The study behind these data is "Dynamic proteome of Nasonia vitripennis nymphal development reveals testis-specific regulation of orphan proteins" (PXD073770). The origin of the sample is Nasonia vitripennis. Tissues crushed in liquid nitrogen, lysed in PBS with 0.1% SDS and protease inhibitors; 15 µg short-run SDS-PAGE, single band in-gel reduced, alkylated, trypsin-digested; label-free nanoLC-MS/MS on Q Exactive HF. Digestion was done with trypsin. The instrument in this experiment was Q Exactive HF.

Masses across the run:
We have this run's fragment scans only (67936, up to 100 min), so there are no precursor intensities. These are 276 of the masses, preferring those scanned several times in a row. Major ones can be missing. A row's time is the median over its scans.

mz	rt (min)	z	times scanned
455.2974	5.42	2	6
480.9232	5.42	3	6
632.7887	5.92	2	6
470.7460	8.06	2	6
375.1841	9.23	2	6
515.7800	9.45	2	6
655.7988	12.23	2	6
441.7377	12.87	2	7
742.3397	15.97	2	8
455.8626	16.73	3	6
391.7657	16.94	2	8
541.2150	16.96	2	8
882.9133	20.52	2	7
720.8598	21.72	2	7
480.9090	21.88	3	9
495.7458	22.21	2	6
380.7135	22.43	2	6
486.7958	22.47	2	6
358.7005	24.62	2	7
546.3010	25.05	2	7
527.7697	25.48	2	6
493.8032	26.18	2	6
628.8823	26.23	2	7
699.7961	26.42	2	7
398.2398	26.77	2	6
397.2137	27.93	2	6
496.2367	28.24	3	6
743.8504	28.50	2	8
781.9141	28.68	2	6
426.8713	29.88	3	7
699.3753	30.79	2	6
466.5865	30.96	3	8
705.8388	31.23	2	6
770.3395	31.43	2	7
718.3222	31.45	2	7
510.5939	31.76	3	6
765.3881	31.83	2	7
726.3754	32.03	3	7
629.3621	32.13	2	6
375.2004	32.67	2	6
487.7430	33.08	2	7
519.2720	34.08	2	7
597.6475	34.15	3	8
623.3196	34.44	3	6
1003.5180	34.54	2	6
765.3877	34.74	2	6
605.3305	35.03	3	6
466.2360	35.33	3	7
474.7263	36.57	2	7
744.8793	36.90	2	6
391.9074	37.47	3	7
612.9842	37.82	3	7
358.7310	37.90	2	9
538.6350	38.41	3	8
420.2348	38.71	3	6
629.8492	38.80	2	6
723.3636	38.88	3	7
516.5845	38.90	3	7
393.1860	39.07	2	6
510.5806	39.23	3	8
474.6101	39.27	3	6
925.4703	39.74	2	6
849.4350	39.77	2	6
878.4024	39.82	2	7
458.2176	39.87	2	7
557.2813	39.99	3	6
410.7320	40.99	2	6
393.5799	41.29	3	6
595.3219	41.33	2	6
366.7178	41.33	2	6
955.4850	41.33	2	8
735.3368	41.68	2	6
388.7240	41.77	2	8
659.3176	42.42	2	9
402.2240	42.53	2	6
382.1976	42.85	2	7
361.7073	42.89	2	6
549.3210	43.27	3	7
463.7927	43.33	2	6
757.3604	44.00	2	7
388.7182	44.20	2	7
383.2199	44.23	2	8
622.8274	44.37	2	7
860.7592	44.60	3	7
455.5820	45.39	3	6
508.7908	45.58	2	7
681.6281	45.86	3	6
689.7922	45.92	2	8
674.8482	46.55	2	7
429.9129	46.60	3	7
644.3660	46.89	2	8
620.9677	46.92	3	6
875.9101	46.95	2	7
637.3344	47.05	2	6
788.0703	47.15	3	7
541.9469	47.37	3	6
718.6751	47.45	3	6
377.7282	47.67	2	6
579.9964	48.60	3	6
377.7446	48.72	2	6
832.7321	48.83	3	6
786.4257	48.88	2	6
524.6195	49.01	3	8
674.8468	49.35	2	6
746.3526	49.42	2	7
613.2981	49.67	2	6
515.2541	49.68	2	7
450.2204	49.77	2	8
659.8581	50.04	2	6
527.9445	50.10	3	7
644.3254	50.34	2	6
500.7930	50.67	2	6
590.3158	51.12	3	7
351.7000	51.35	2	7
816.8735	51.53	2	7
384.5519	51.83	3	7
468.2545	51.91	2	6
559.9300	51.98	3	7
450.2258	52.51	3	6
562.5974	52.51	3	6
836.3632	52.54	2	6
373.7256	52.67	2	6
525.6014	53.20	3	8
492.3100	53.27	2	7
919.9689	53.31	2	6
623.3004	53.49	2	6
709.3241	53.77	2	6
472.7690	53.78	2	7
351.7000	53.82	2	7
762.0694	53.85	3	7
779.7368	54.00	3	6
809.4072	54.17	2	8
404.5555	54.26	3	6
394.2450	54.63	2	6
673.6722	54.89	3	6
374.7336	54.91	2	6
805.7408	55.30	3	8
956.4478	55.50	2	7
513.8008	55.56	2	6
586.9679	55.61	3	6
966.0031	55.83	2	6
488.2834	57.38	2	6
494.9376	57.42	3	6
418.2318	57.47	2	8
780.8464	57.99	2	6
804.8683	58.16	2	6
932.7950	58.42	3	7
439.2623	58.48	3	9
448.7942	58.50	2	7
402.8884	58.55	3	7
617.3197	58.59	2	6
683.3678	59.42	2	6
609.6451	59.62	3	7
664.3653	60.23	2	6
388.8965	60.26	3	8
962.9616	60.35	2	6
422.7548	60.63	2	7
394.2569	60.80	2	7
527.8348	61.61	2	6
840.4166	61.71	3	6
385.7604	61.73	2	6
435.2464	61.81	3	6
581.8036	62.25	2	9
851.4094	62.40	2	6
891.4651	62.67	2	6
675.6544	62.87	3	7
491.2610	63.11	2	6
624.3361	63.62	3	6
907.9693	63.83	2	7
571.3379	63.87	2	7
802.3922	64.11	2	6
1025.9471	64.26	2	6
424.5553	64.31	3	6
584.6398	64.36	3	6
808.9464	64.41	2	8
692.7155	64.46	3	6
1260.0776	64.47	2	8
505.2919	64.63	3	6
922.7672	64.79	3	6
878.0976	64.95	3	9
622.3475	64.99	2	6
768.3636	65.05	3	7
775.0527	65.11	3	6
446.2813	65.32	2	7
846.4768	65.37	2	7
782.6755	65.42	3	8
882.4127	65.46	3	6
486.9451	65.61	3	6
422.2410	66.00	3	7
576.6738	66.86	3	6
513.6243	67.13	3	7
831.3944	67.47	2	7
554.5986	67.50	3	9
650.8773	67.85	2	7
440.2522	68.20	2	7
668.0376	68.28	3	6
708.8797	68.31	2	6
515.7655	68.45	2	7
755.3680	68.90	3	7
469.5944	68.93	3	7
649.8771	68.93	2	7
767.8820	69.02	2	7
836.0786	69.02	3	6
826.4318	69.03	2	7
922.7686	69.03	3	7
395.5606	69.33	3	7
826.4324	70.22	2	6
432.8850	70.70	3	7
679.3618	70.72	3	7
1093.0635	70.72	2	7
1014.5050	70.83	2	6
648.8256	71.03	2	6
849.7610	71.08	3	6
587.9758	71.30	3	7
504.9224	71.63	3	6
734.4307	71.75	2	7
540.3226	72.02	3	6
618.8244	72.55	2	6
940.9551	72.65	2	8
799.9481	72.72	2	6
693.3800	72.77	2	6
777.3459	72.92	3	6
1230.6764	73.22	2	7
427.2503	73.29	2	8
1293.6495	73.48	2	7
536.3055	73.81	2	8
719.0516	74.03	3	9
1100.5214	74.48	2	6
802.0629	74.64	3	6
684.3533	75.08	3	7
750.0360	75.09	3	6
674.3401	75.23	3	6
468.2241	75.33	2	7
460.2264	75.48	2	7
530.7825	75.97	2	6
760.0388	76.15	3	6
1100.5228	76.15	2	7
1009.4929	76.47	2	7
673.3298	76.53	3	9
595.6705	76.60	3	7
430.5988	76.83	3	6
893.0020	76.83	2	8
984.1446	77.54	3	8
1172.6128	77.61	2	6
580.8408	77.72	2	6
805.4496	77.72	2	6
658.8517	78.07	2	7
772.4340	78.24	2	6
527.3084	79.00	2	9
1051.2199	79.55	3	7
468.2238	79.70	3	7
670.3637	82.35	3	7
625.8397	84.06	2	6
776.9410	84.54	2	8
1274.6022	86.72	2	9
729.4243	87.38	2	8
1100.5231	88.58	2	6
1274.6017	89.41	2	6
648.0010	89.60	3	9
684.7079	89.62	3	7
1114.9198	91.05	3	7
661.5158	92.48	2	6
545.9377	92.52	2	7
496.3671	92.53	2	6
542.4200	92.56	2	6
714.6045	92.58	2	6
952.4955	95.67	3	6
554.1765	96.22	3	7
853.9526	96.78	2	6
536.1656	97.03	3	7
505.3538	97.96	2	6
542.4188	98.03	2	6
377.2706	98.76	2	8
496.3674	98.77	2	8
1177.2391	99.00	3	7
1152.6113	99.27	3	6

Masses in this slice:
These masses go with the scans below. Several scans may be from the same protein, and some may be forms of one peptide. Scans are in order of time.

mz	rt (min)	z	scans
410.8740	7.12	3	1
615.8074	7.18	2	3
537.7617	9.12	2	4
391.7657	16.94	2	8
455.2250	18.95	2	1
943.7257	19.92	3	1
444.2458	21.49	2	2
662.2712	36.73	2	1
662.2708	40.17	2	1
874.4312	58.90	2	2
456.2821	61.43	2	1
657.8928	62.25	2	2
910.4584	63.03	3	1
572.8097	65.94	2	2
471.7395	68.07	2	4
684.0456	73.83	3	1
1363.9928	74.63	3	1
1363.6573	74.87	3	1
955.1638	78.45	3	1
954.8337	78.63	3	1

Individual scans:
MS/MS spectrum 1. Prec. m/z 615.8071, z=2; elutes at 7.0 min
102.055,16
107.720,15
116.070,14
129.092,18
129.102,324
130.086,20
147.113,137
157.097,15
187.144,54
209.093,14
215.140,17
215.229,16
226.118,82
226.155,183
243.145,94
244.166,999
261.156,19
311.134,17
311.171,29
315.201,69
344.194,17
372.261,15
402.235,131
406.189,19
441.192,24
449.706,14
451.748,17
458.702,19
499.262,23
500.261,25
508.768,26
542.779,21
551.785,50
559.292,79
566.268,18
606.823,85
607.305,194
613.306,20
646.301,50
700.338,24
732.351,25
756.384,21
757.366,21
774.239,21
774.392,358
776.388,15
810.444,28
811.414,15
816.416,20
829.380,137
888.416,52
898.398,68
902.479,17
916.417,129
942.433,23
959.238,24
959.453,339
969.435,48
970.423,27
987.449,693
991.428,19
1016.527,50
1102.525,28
Best hit: RVNENSESAPK
Posterior probability: 0.99
Peaks accounted for: 147.113 -> y(1), 244.166 -> y(2), 315.201 -> y(3), 402.235 -> y(4), 732.351 -> y(7), 499.262 -> b(4), 613.306 -> b(5), 700.338 -> b(6), 829.380 -> b(7), 916.417 -> b(8), 987.449 -> b(9), 129.102 -> y(1)-H2O, 130.086 -> y(1)-NH3, 226.155 -> y(2)-H2O, 406.189 -> b(7)-H2O(2+), 898.398 -> b(8)-H2O, 449.706 -> b(8)-H2O(2+), 969.435 -> b(9)-H2O, 970.423 -> b(9)-NH3, 888.416 -> a(8), 959.453 -> a(9), 102.055 -> E immonium

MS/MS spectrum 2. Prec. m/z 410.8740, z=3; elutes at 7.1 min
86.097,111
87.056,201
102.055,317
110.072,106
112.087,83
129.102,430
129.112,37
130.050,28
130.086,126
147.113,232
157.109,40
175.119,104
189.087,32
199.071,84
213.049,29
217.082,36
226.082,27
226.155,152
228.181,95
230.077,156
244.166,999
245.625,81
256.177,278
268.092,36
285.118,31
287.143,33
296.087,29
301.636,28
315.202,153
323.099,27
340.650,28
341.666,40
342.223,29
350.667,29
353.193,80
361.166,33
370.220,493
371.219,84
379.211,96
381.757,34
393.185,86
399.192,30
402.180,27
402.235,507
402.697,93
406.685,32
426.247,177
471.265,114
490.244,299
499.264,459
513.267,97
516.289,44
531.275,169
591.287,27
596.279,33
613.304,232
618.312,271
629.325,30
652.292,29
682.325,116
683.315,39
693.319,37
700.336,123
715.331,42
The same neutral mass as scan 1, at another charge and at about the same time. The peaks in common include scan 1's b(4), b(5), b(6), y(1), y(2), y(3) and y(4).
Best hit: RVNENSESAPK
Posterior probability: 0.99
Peaks accounted for: 147.113 -> y(1), 244.166 -> y(2), 315.202 -> y(3), 402.235 -> y(4), 531.275 -> y(5), 618.312 -> y(6), 256.177 -> b(2), 370.220 -> b(3), 499.264 -> b(4), 613.304 -> b(5), 700.336 -> b(6), 350.667 -> b(6)(2+), 129.102 -> y(1)-H2O, 130.086 -> y(1)-NH3, 226.155 -> y(2)-H2O, 513.267 -> y(5)-H2O, 715.331 -> y(7)-NH3, 353.193 -> b(3)-NH3, 596.279 -> b(5)-NH3, 682.325 -> b(6)-H2O, 683.315 -> b(6)-NH3, 341.666 -> b(6)-H2O(2+), 406.685 -> b(7)-NH3(2+), 129.112 -> a(1), 228.181 -> a(2), 342.223 -> a(3), 471.265 -> a(4), 189.087 -> internal SE-CO, 199.071 -> internal SE-H2O, 217.082 -> internal SE, 87.056 -> N immonium, 102.055 -> E immonium, 112.087 -> R-NH3 immonium

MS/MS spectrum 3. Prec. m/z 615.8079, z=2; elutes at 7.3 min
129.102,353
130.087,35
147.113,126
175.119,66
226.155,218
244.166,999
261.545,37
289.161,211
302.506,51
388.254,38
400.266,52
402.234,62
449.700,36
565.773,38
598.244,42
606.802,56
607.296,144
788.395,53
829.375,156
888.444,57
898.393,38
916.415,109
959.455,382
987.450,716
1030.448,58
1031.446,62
Same neutral mass as scan 2, in a different charge state and at about the same time. Shared peaks include that scan's y(1), y(2) and y(4).
Best hit: RVNENSESAPK
Posterior probability: 0.90
Peaks accounted for: 147.113 -> y(1), 244.166 -> y(2), 402.234 -> y(4), 829.375 -> b(7), 916.415 -> b(8), 987.450 -> b(9), 129.102 -> y(1)-H2O, 130.087 -> y(1)-NH3, 226.155 -> y(2)-H2O, 898.393 -> b(8)-H2O, 449.700 -> b(8)-H2O(2+), 959.455 -> a(9), 606.802 -> p-H2O(2+), 607.296 -> p-NH3(2+)

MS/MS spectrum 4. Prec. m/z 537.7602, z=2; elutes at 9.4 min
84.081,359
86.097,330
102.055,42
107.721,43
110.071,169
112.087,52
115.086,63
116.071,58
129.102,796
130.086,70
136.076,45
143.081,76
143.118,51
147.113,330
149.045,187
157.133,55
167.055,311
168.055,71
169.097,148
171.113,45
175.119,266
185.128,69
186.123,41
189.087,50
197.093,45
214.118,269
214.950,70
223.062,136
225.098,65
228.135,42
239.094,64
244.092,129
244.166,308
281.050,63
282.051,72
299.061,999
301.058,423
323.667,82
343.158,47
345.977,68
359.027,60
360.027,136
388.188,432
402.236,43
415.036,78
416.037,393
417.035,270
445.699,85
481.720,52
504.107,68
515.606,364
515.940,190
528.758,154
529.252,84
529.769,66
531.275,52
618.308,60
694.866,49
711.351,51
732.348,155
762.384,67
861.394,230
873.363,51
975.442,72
Against scan 1, the neutral mass is about 156.09 Da lighter. The peaks in common include scan 1's y(1), y(2), y(4) and y(7).
Best hit: VNENSESAPK
Posterior probability: 0.90
Peaks accounted for: 147.113 -> y(1), 244.166 -> y(2), 402.236 -> y(4), 531.275 -> y(5), 618.308 -> y(6), 732.348 -> y(7), 861.394 -> y(8), 975.442 -> y(9), 214.118 -> b(2), 343.158 -> b(3), 129.102 -> y(1)-H2O, 130.086 -> y(1)-NH3, 197.093 -> b(2)-NH3, 186.123 -> a(2), 528.758 -> p-H2O(2+), 529.252 -> p-NH3(2+), 84.081 -> K-NH3 immonium, 102.055 -> E immonium

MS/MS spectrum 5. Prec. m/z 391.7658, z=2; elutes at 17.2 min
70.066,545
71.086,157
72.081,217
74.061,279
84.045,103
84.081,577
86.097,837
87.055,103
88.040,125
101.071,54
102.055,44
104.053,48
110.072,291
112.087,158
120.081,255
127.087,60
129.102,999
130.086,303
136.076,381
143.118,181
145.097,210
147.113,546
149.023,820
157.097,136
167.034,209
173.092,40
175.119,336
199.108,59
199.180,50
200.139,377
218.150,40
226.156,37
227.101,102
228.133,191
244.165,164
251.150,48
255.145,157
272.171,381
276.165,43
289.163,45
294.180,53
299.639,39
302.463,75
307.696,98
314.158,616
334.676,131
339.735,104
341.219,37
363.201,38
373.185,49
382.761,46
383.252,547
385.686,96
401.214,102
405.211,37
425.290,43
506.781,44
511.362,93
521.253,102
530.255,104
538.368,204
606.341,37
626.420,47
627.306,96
Best hit: no peptide assigned

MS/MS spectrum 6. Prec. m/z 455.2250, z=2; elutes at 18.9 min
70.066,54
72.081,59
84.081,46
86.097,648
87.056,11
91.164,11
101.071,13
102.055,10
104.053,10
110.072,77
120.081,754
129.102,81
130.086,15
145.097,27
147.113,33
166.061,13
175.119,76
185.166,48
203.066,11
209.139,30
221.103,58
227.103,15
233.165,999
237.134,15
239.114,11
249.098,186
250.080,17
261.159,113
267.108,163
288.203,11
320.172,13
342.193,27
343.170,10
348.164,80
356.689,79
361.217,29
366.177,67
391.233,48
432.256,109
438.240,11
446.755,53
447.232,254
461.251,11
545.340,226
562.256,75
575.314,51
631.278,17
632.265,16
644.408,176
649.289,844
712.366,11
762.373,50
Best hit: FISDSNAR
Posterior probability: 0.99
Peaks accounted for: 175.119 -> y(1), 447.232 -> y(4), 562.256 -> y(5), 649.289 -> y(6), 762.373 -> y(7), 261.159 -> b(2), 343.170 -> y(3)-NH3, 631.278 -> y(6)-H2O, 632.265 -> y(6)-NH3, 233.165 -> a(2), 203.066 -> internal SD, 86.097 -> L/I immonium, 87.056 -> N immonium, 120.081 -> F immonium
Further peaks fit a co-eluting peptide: EHVLAVSR/2 at m/z 455.76, with 267.108 -> b(2), 361.217 -> y(3), 366.177 -> b(3), 432.256 -> y(4), 545.340 -> y(5), 644.408 -> y(6)

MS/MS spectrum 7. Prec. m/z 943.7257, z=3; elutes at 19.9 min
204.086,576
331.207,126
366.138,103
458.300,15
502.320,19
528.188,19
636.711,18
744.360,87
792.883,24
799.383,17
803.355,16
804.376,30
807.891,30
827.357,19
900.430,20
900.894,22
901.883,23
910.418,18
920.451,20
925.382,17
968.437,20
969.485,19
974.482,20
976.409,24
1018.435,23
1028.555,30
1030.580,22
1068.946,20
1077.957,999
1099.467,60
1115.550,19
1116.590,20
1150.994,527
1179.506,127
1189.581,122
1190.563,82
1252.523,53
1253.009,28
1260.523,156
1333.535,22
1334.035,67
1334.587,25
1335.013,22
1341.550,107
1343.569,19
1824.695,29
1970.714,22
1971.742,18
Best hit: unknown

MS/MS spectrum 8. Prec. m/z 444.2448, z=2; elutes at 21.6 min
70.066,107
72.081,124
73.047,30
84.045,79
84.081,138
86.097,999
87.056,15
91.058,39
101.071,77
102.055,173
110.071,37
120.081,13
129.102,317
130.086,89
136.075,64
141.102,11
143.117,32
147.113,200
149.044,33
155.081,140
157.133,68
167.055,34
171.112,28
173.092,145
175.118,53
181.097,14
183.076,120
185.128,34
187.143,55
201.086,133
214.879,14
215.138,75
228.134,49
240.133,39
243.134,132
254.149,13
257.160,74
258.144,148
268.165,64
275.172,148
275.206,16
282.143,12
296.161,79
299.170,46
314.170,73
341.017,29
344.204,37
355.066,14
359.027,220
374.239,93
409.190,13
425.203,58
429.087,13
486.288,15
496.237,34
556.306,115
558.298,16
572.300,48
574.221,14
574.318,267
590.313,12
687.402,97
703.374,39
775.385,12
Best hit: EALEAVQK
Posterior probability: 0.99
Peaks accounted for: 147.113 -> y(1), 275.172 -> y(2), 374.239 -> y(3), 574.318 -> y(5), 687.402 -> y(6), 344.204 -> y(6)(2+), 201.086 -> b(2), 314.170 -> b(3), 129.102 -> y(1)-H2O, 130.086 -> y(1)-NH3, 257.160 -> y(2)-H2O, 258.144 -> y(2)-NH3, 556.306 -> y(5)-H2O, 183.076 -> b(2)-H2O, 296.161 -> b(3)-H2O, 425.203 -> b(4)-H2O, 496.237 -> b(5)-H2O, 102.055 -> a(1), 173.092 -> a(2), 143.117 -> internal AV-CO, 157.133 -> internal AL-CO, 171.112 -> internal AV, 185.128 -> internal AL, 215.138 -> internal LE-CO, 228.134 -> internal VQ, 243.134 -> internal LE, 299.170 -> internal AVQ, 72.081 -> V immonium, 84.045 -> E-H2O immonium, 84.081 -> K-NH3 immonium, 86.097 -> L/I immonium, 101.071 -> Q immonium

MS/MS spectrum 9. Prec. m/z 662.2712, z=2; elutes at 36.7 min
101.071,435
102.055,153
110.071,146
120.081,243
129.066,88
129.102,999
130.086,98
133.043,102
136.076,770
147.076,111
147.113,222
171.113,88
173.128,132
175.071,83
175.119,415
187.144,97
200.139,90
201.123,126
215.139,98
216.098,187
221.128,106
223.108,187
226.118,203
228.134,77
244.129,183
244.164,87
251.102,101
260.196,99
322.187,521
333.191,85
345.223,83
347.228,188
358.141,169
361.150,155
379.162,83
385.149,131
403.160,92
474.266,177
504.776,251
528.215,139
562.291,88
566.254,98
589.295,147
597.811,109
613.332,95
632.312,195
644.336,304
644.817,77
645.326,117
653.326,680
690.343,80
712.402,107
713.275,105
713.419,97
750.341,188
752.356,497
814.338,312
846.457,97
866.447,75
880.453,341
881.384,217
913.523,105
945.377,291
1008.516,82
Best hit: YSQMTM[Oxidation]EDFR
Posterior probability: 0.98
Peaks accounted for: 175.119 -> y(1), 322.187 -> y(2), 566.254 -> y(4), 814.338 -> y(6), 945.377 -> y(7), 251.102 -> b(2), 379.162 -> b(3), 750.341 -> y(6)-CH4SO, 881.384 -> y(7)-CH4SO, 528.215 -> y(8)-H2O(2+), 361.150 -> b(3)-H2O, 223.108 -> a(2), 101.071 -> Q immonium, 102.055 -> E immonium, 120.081 -> F immonium, 136.076 -> Y immonium

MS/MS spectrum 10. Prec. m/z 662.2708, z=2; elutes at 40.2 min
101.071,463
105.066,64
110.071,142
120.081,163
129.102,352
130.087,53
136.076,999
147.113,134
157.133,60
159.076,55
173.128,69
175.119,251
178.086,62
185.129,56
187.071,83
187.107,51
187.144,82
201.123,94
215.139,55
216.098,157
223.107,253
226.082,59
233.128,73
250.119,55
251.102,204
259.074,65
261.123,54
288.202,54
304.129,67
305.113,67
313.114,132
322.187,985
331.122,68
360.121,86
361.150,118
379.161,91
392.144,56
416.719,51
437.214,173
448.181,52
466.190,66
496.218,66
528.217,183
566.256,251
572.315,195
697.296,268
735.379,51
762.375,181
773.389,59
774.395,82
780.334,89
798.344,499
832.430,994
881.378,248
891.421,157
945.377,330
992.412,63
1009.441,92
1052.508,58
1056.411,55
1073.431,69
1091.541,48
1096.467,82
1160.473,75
The same precursor as scan 9, but 3 min later. A modification may sit on another residue here, which would move the fragments between the two sites. Recurring here: scan 9's b(2), b(3), y(1), y(2), y(4) and y(7).
Best hit: YSQM[Oxidation]TMEDFR
Posterior probability: 0.99
Peaks accounted for: 175.119 -> y(1), 322.187 -> y(2), 437.214 -> y(3), 566.256 -> y(4), 697.296 -> y(5), 798.344 -> y(6), 945.377 -> y(7), 1073.431 -> y(8), 1160.473 -> y(9), 251.102 -> b(2), 379.161 -> b(3), 780.334 -> y(6)-H2O, 881.378 -> y(7)-CH4SO, 1009.441 -> y(8)-CH4SO, 1056.411 -> y(8)-NH3, 528.217 -> y(8)-H2O(2+), 1096.467 -> y(9)-CH4SO, 361.150 -> b(3)-H2O, 223.107 -> a(2), 216.098 -> internal SQ, 392.144 -> internal EDF, 101.071 -> Q immonium, 120.081 -> F immonium, 136.076 -> Y immonium

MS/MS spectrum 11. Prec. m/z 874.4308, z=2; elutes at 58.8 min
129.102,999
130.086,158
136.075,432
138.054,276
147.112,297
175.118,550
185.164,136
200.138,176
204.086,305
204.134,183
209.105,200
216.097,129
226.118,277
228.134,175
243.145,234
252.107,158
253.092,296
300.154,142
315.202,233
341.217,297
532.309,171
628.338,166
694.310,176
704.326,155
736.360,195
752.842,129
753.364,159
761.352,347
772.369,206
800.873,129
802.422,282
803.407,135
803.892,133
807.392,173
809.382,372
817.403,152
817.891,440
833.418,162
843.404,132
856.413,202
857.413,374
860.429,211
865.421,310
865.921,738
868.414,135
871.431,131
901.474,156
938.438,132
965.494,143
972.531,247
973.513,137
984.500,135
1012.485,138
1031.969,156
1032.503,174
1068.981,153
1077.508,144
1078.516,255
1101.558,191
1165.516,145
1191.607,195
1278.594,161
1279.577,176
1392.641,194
Best hit: no reliable match

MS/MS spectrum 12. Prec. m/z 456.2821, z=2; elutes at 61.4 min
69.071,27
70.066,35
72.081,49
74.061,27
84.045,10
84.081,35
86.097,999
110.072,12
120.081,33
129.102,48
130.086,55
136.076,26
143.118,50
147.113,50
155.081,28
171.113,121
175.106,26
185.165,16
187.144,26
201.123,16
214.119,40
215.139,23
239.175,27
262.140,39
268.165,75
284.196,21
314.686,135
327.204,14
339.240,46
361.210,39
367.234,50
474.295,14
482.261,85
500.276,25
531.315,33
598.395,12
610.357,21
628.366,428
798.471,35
Best hit: IGIPGLVDK
Posterior probability: 0.99
Peaks accounted for: 147.113 -> y(1), 262.140 -> y(2), 361.210 -> y(3), 474.295 -> y(4), 531.315 -> y(5), 628.366 -> y(6), 314.686 -> y(6)(2+), 798.471 -> y(8), 171.113 -> b(2), 284.196 -> b(3), 129.102 -> y(1)-H2O, 130.086 -> y(1)-NH3, 610.357 -> y(6)-H2O, 143.118 -> a(2), 155.081 -> internal PG, 268.165 -> internal GIP, 367.234 -> internal PGLV, 482.261 -> internal PGLVD, 70.066 -> P immonium, 72.081 -> V immonium, 84.081 -> K-NH3 immonium, 86.097 -> L/I immonium

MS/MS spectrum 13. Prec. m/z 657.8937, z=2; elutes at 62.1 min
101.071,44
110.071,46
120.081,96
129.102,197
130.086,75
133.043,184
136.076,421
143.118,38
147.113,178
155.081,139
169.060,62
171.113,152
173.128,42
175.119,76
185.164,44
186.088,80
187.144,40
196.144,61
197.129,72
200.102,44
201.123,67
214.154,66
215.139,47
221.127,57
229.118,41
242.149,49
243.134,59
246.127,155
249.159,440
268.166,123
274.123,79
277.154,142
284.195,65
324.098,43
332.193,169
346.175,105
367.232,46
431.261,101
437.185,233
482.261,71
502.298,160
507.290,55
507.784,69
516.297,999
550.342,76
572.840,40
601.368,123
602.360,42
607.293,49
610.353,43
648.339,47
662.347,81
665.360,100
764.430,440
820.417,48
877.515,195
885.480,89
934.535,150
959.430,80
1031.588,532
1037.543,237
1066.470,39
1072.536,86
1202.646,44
Relative to scan 12, the neutral mass is about 403.22 Da heavier. Recurring here: scan 12's b(2), b(3) and y(1). Shifted by that mass: scan 12's y(2) to 665.360 (y(5) here), y(3) to 764.430 (y(6) here), y(4) to 877.515 (y(7) here), y(5) to 934.535 (y(8) here), y(6) to 1031.588 (y(9) here).
Best hit: IGIPGLVDKFQK
Posterior probability: 0.99
Peaks accounted for: 147.113 -> y(1), 665.360 -> y(5), 764.430 -> y(6), 877.515 -> y(7), 934.535 -> y(8), 1031.588 -> y(9), 516.297 -> y(9)(2+), 572.840 -> y(10)(2+), 171.113 -> b(2), 284.195 -> b(3), 129.102 -> y(1)-H2O, 130.086 -> y(1)-NH3, 648.339 -> y(5)-NH3, 507.290 -> y(9)-H2O(2+), 507.784 -> y(9)-NH3(2+), 143.118 -> a(2), 155.081 -> internal PG, 268.166 -> internal GIP, 367.232 -> internal PGLV, 482.261 -> internal PGLVD, 610.353 -> internal PGLVDK, 101.071 -> Q immonium, 120.081 -> F immonium
Further peaks fit a co-eluting peptide: LYC[Carbamidomethyl]IYVAVGQK/2 at m/z 657.35, with 277.154 -> b(2), 332.193 -> y(3), 431.261 -> y(4), 437.185 -> b(3), 502.298 -> y(5), 601.368 -> y(6), 1037.543 -> y(9)

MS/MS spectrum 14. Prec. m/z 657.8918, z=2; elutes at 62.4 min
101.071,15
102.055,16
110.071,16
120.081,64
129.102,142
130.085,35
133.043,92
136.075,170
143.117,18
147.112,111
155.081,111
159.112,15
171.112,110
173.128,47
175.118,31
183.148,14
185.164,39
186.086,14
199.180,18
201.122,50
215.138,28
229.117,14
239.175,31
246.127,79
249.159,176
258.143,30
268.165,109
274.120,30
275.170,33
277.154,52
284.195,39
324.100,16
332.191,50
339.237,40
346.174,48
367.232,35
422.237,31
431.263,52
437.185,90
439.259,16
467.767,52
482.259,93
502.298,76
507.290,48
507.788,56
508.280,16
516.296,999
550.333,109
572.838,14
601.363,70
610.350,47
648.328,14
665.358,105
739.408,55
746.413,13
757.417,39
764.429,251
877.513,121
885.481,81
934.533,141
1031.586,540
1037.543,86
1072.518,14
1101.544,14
Same precursor as scan 13 and at about the same time. Recurring here: that scan's y(1), y(5), y(6), y(7), y(8), y(9), y(9)(2+) and y(10)(2+).
Best hit: IGIPGLVDKFQK
Posterior probability: 0.99
Peaks accounted for: 147.112 -> y(1), 275.170 -> y(2), 422.237 -> y(3), 550.333 -> y(4), 665.358 -> y(5), 764.429 -> y(6), 877.513 -> y(7), 439.259 -> y(7)(2+), 934.533 -> y(8), 467.767 -> y(8)(2+), 1031.586 -> y(9), 516.296 -> y(9)(2+), 572.838 -> y(10)(2+), 171.112 -> b(2), 284.195 -> b(3), 129.102 -> y(1)-H2O, 130.085 -> y(1)-NH3, 258.143 -> y(2)-NH3, 648.328 -> y(5)-NH3, 746.413 -> y(6)-H2O, 507.290 -> y(9)-H2O(2+), 507.788 -> y(9)-NH3(2+), 143.117 -> a(2), 155.081 -> internal PG, 268.165 -> internal GIP, 367.232 -> internal PGLV, 482.259 -> internal PGLVD, 610.350 -> internal PGLVDK, 101.071 -> Q immonium, 120.081 -> F immonium
Further peaks fit a co-eluting peptide: LYC[Carbamidomethyl]IYVAVGQK/2 at m/z 657.35, with 277.154 -> b(2), 332.191 -> y(3), 431.263 -> y(4), 437.185 -> b(3), 502.298 -> y(5), 601.363 -> y(6), 1037.543 -> y(9)

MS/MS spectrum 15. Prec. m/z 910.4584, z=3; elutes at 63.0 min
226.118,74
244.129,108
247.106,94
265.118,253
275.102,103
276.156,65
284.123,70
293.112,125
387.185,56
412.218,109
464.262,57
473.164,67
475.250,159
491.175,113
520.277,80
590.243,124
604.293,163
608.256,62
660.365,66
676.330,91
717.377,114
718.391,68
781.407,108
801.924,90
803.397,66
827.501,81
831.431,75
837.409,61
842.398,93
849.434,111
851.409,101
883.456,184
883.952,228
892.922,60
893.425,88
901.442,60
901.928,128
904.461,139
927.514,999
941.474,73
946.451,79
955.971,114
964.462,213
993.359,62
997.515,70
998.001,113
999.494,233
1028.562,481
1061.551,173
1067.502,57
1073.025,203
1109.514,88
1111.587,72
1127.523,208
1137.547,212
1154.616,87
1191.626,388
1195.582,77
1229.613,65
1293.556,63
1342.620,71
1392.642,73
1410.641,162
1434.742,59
Best hit: EYESVKIDYPADKYTPLIEAQEK
Posterior probability: 0.99
Peaks accounted for: 276.156 -> y(2), 475.250 -> y(4), 604.293 -> y(5), 717.377 -> y(6), 927.514 -> y(8), 464.262 -> y(8)(2+), 1028.562 -> y(9), 1191.626 -> y(10), 660.365 -> y(11)(2+), 1434.742 -> y(12), 801.924 -> y(14)(2+), 883.456 -> y(15)(2+), 997.515 -> y(17)(2+), 1061.551 -> y(18)(2+), 1154.616 -> y(20)(2+), 293.112 -> b(2), 608.256 -> b(5), 849.434 -> b(7), 964.462 -> b(8), 1127.523 -> b(9), 1410.641 -> b(12), 851.409 -> b(14)(2+), 901.928 -> b(15)(2+), 387.185 -> y(3)-NH3, 275.102 -> b(2)-H2O, 491.175 -> b(4)-H2O, 590.243 -> b(5)-H2O, 831.431 -> b(7)-H2O, 946.451 -> b(8)-H2O, 1109.514 -> b(9)-H2O, 1392.642 -> b(12)-H2O, 842.398 -> b(14)-H2O(2+), 892.922 -> b(15)-H2O(2+), 893.425 -> b(15)-NH3(2+), 998.001 -> b(17)-H2O(2+), 265.118 -> a(2), 904.461 -> p-H2O(3+), 244.129 -> internal DK, 284.123 -> internal PAD, 412.218 -> internal PADK, 520.277 -> internal KIDY, 676.330 -> internal PADKYT, 883.952 -> y(15)(2+) isotope

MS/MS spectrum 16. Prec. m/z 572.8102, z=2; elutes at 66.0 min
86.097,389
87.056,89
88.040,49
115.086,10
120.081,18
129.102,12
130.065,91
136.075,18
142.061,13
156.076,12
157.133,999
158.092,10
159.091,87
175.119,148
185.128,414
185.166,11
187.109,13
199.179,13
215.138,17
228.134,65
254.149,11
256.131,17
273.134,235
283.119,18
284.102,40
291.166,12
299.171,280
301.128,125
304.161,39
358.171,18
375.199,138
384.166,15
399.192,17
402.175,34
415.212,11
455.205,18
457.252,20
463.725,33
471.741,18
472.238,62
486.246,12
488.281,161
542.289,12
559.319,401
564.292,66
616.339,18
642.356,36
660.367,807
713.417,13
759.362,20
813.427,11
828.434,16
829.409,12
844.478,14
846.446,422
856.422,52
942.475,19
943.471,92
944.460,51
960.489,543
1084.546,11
Best hit: AINWTALAER
Posterior probability: 0.99
Peaks accounted for: 175.119 -> y(1), 304.161 -> y(2), 375.199 -> y(3), 488.281 -> y(4), 559.319 -> y(5), 660.367 -> y(6), 846.446 -> y(7), 960.489 -> y(8), 185.128 -> b(2), 299.171 -> b(3), 158.092 -> y(1)-NH3, 358.171 -> y(3)-NH3, 542.289 -> y(5)-NH3, 642.356 -> y(6)-H2O, 828.434 -> y(7)-H2O, 415.212 -> y(7)-NH3(2+), 942.475 -> y(8)-H2O, 471.741 -> y(8)-H2O(2+), 472.238 -> y(8)-NH3(2+), 157.133 -> a(2), 564.292 -> p-NH3(2+), 228.134 -> internal IN, 273.134 -> internal NW-CO, 301.128 -> internal NW, 384.166 -> internal NWT-H2O, 402.175 -> internal NWT, 86.097 -> L/I immonium, 87.056 -> N immonium, 159.091 -> W immonium

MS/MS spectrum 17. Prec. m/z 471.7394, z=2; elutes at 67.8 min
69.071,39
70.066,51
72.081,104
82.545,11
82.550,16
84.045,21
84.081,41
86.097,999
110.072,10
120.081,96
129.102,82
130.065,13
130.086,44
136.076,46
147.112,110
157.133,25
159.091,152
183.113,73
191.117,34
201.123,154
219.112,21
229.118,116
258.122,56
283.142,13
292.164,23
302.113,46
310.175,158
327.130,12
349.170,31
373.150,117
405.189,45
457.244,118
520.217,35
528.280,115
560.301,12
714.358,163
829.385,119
Best hit: IDWAFYK
Posterior probability: 0.99
Peaks accounted for: 147.112 -> y(1), 310.175 -> y(2), 457.244 -> y(3), 528.280 -> y(4), 714.358 -> y(5), 829.385 -> y(6), 229.118 -> b(2), 129.102 -> y(1)-H2O, 130.086 -> y(1)-NH3, 292.164 -> y(2)-H2O, 349.170 -> y(5)-NH3(2+), 201.123 -> a(2), 191.117 -> internal AF-CO, 219.112 -> internal AF, 258.122 -> internal WA, 302.113 -> internal DW, 373.150 -> internal DWA, 405.189 -> internal WAF, 520.217 -> internal DWAF, 84.081 -> K-NH3 immonium, 86.097 -> L/I immonium, 120.081 -> F immonium, 136.076 -> Y immonium, 159.091 -> W immonium

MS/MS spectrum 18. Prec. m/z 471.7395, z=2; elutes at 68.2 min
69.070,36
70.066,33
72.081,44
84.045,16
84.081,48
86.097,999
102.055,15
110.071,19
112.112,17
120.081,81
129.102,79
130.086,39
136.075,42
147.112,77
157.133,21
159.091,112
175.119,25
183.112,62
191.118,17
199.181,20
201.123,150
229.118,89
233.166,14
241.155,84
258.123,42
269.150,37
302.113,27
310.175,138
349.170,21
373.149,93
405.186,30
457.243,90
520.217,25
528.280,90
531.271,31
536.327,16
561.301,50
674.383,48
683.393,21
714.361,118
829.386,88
Same precursor as scan 17 and at about the same time. Shared peaks include that scan's b(2), y(1), y(2), y(3), y(4), y(5) and y(6).
Best hit: IDWAFYK
Posterior probability: 0.99
Peaks accounted for: 147.112 -> y(1), 310.175 -> y(2), 457.243 -> y(3), 528.280 -> y(4), 714.361 -> y(5), 829.386 -> y(6), 229.118 -> b(2), 129.102 -> y(1)-H2O, 130.086 -> y(1)-NH3, 349.170 -> y(5)-NH3(2+), 201.123 -> a(2), 258.123 -> internal WA, 302.113 -> internal DW, 373.149 -> internal DWA, 520.217 -> internal DWAF, 84.081 -> K-NH3 immonium, 86.097 -> L/I immonium, 120.081 -> F immonium, 136.075 -> Y immonium, 159.091 -> W immonium

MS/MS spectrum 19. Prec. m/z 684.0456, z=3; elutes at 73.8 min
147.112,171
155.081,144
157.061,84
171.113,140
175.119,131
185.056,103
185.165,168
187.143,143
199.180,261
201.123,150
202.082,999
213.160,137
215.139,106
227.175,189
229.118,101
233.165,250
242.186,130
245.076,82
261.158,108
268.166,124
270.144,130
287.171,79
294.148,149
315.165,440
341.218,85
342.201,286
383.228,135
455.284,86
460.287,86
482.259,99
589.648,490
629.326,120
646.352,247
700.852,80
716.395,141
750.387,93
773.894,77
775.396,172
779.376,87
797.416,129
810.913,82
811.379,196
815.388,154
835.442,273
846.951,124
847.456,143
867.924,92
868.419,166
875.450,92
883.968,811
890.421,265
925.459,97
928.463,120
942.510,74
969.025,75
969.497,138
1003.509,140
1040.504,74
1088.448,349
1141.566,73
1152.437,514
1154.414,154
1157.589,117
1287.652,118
Compared with scan 13, this peptide measures about 735.34 Da heavier. The peaks in common include scan 13's b(2) and y(1). Shifted by that mass, divided by the ion's charge: that scan's y(9)(2+) to 883.968 (y(15)(2+) here).
Best hit: IGIPGLVDKFQKEYESVK
Posterior probability: 0.90
Peaks accounted for: 147.112 -> y(1), 1157.589 -> y(9), 700.852 -> y(11)(2+), 750.387 -> y(12)(2+), 835.442 -> y(14)(2+), 883.968 -> y(15)(2+), 589.648 -> y(15)(3+), 969.025 -> y(17)(2+), 646.352 -> y(17)(3+), 171.113 -> b(2), 875.450 -> y(15)-NH3(2+)

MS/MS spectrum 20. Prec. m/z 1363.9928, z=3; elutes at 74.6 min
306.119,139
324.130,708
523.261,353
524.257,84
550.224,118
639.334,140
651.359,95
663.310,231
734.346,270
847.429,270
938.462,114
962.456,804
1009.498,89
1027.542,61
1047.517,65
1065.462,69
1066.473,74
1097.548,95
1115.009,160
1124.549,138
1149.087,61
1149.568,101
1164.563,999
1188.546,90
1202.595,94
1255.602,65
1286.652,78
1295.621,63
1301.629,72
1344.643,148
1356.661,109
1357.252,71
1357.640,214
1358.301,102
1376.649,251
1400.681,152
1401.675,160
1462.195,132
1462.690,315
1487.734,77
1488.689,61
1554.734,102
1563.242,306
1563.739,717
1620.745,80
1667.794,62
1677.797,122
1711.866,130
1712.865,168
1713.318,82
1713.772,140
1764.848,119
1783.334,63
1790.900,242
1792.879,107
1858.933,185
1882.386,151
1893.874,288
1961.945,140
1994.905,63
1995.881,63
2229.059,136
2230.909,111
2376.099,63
Best hit: DAHPELAIDPLNNPTIFPHTPEYQPDPEGTEKPAAQH with an M+3 precursor
Posterior probability: 0.90
Next best: DAHPELAIDPLNN[Deamidated]PTIFPHTPEYQPDPEGTEKPAAQH with an M+2 precursor (confidence 0.05)
Either deamidation, or the instrument picked a heavier isotope.
Peaks accounted for, assuming the first: 523.261 -> y(5), 651.359 -> y(6), 938.462 -> y(9), 1164.563 -> y(11), 1376.649 -> y(13), 1893.874 -> y(17), 1994.905 -> y(18), 1066.473 -> y(19)(2+), 1115.009 -> y(20)(2+), 2376.099 -> y(21), 1188.546 -> y(21)(2+), 1295.621 -> y(23)(2+), 1563.242 -> y(28)(2+), 1620.745 -> y(29)(2+), 1882.386 -> y(34)(2+), 324.130 -> b(3), 550.224 -> b(5), 663.310 -> b(6), 734.346 -> b(7), 847.429 -> b(8), 962.456 -> b(9), 1286.652 -> b(12), 1400.681 -> b(13), 1711.866 -> b(16), 1858.933 -> b(17), 1097.548 -> b(20)(2+), 1462.195 -> b(26)(2+), 1554.734 -> y(28)-NH3(2+), 306.119 -> b(3)-H2O, 639.334 -> internal PELAID, 1401.675 -> b(13) isotope, 1462.690 -> b(26)(2+) isotope, 1563.739 -> y(28)(2+) isotope, 1712.865 -> b(16) isotope

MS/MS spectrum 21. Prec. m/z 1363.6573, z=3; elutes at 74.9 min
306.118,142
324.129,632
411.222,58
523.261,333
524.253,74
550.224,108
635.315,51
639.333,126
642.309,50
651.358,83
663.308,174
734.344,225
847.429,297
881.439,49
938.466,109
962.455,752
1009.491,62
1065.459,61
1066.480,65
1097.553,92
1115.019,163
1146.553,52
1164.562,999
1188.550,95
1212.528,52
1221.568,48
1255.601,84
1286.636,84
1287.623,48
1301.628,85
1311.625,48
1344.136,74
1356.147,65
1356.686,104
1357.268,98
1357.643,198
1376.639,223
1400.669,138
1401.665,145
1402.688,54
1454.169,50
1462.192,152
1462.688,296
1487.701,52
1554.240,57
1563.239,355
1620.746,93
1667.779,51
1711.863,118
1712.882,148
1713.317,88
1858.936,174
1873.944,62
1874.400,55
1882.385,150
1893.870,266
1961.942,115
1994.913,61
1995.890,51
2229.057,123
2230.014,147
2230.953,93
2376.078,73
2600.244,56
Best hit: DAHPELAIDPLNNPTIFPHTPEYQPDPEGTEKPAAQH with an M+2 precursor
Posterior probability: 0.99
Peaks accounted for: 523.261 -> y(5), 651.358 -> y(6), 881.439 -> y(8), 938.466 -> y(9), 1164.562 -> y(11), 1376.639 -> y(13), 1667.779 -> y(15), 1893.870 -> y(17), 1994.913 -> y(18), 1066.480 -> y(19)(2+), 1115.019 -> y(20)(2+), 2376.078 -> y(21), 1188.550 -> y(21)(2+), 1344.136 -> y(24)(2+), 1563.239 -> y(28)(2+), 1620.746 -> y(29)(2+), 1882.385 -> y(34)(2+), 324.129 -> b(3), 550.224 -> b(5), 663.308 -> b(6), 734.344 -> b(7), 847.429 -> b(8), 962.455 -> b(9), 1286.636 -> b(12), 1400.669 -> b(13), 1711.863 -> b(16), 1858.936 -> b(17), 1097.553 -> b(20)(2+), 1356.147 -> b(24)(2+), 1462.192 -> b(26)(2+), 1146.553 -> y(11)-H2O, 1554.240 -> y(28)-H2O(2+), 306.118 -> b(3)-H2O, 635.315 -> b(12)-NH3(2+), 411.222 -> internal PELA, 639.333 -> internal PELAID, 642.309 -> internal PEGTEK, 1401.665 -> b(13) isotope, 1462.688 -> b(26)(2+) isotope

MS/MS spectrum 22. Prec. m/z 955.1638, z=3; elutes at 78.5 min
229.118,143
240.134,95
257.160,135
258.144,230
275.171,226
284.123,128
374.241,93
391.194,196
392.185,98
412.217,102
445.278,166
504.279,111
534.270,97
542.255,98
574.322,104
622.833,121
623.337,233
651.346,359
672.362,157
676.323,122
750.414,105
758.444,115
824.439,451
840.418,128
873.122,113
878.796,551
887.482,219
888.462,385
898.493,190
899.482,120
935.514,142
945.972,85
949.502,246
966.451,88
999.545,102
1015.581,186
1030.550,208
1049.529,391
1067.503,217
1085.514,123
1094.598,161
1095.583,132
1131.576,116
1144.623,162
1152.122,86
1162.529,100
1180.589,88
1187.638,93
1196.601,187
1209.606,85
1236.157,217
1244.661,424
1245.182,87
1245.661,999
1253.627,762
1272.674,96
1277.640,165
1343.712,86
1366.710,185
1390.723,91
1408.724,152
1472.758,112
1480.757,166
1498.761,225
Best hit: IDYPADKYTPLIEAQEKEALEAVQK with an M+1 precursor
Posterior probability: 0.99
Peaks accounted for: 275.171 -> y(2), 374.241 -> y(3), 445.278 -> y(4), 574.322 -> y(5), 758.444 -> y(7), 887.482 -> y(8), 1015.581 -> y(9), 1144.623 -> y(10), 1272.674 -> y(11), 1343.712 -> y(12), 672.362 -> y(12)(2+), 1472.758 -> y(13), 898.493 -> y(16)(2+), 1030.550 -> y(18)(2+), 1094.598 -> y(19)(2+), 1152.122 -> y(20)(2+), 1187.638 -> y(21)(2+), 1236.157 -> y(22)(2+), 824.439 -> y(22)(3+), 878.796 -> y(23)(3+), 229.118 -> b(2), 392.185 -> b(3), 966.451 -> b(8), 1067.503 -> b(9), 1277.640 -> b(11), 1390.723 -> b(12), 1209.606 -> b(21)(2+), 257.160 -> y(2)-H2O, 258.144 -> y(2)-NH3, 542.255 -> b(5)-H2O, 284.123 -> internal PAD, 412.217 -> internal PADK

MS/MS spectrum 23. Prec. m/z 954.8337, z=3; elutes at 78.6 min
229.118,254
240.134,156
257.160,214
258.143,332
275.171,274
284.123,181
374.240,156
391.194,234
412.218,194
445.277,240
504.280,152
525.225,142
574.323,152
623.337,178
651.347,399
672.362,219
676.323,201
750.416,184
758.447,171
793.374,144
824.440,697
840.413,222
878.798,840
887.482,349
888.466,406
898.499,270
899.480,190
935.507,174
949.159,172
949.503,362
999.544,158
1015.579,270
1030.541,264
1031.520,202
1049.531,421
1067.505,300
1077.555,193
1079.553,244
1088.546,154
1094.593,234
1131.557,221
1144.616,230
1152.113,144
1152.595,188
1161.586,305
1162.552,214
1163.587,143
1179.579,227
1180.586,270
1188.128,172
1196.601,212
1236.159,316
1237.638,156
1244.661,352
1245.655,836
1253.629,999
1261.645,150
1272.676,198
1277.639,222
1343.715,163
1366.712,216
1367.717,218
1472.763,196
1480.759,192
Against scan 8, the neutral mass is about 1975.00 Da heavier. The peaks in common include that scan's y(2), y(3) and y(5).
Best hit: IDYPADKYTPLIEAQEKEALEAVQK
Posterior probability: 0.99
Peaks accounted for: 275.171 -> y(2), 374.240 -> y(3), 445.277 -> y(4), 574.323 -> y(5), 758.447 -> y(7), 887.482 -> y(8), 1015.579 -> y(9), 1144.616 -> y(10), 1272.676 -> y(11), 1343.715 -> y(12), 672.362 -> y(12)(2+), 1472.763 -> y(13), 898.499 -> y(16)(2+), 1030.541 -> y(18)(2+), 1094.593 -> y(19)(2+), 1152.113 -> y(20)(2+), 1236.159 -> y(22)(2+), 824.440 -> y(22)(3+), 878.798 -> y(23)(3+), 229.118 -> b(2), 1067.505 -> b(9), 1277.639 -> b(11), 1088.546 -> b(19)(2+), 257.160 -> y(2)-H2O, 258.143 -> y(2)-NH3, 1079.553 -> b(19)-H2O(2+), 949.159 -> p-NH3(3+), 284.123 -> internal PAD, 412.218 -> internal PADK

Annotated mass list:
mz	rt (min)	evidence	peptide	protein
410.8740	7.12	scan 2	RVNENSESAPK	ATP synthase subunit d, mitochondrial (A0A7M6UVL4)
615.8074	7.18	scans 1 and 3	RVNENSESAPK	ATP synthase subunit d, mitochondrial (A0A7M6UVL4)
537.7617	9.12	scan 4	VNENSESAPK	ATP synthase subunit d, mitochondrial (A0A7M6UVL4)
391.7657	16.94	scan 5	unassigned	-
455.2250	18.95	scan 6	FISDSNAR	ATP synthase subunit d, mitochondrial (A0A7M6UVL4)
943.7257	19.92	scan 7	unassigned	-
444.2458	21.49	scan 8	EALEAVQK	ATP synthase subunit d, mitochondrial (A0A7M6UVL4)
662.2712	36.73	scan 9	YSQMTM[Oxidation]EDFR	ATP synthase subunit d, mitochondrial (A0A7M6UVL4)
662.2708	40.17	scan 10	YSQM[Oxidation]TMEDFR	ATP synthase subunit d, mitochondrial (A0A7M6UVL4)
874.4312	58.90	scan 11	unassigned	-
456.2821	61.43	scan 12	IGIPGLVDK	ATP synthase subunit d, mitochondrial (A0A7M6UVL4)
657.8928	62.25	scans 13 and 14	IGIPGLVDKFQK	ATP synthase subunit d, mitochondrial (A0A7M6UVL4)
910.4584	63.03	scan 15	EYESVKIDYPADKYTPLIEAQEK	ATP synthase subunit d, mitochondrial (A0A7M6UVL4)
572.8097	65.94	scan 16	AINWTALAER	ATP synthase subunit d, mitochondrial (A0A7M6UVL4)
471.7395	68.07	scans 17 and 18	IDWAFYK	ATP synthase subunit d, mitochondrial (A0A7M6UVL4)
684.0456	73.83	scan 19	IGIPGLVDKFQKEYESVK	ATP synthase subunit d, mitochondrial (A0A7M6UVL4)
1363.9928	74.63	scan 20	DAHPELAIDPLNNPTIFPHTPEYQPDPEGTEKPAAQH with an M+3 precursor	ATP synthase subunit d, mitochondrial (A0A7M6UVL4)
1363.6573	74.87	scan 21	DAHPELAIDPLNNPTIFPHTPEYQPDPEGTEKPAAQH with an M+2 precursor	ATP synthase subunit d, mitochondrial (A0A7M6UVL4)
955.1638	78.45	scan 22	IDYPADKYTPLIEAQEKEALEAVQK with an M+1 precursor	ATP synthase subunit d, mitochondrial (A0A7M6UVL4)
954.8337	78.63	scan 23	IDYPADKYTPLIEAQEKEALEAVQK	ATP synthase subunit d, mitochondrial (A0A7M6UVL4)

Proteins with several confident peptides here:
- Scans 1, 2, 3, 4, 6, 8, 9, 10, 12, 13, 14, 15, 16, 17, 18, 19, 20, 21, 22 and 23: 13 peptides of ATP synthase subunit d, mitochondrial (100120253, A0A7M6UVL4). These scans cover residues 9-18, 40-57, 60-110 and 127-173 of its 173 residues.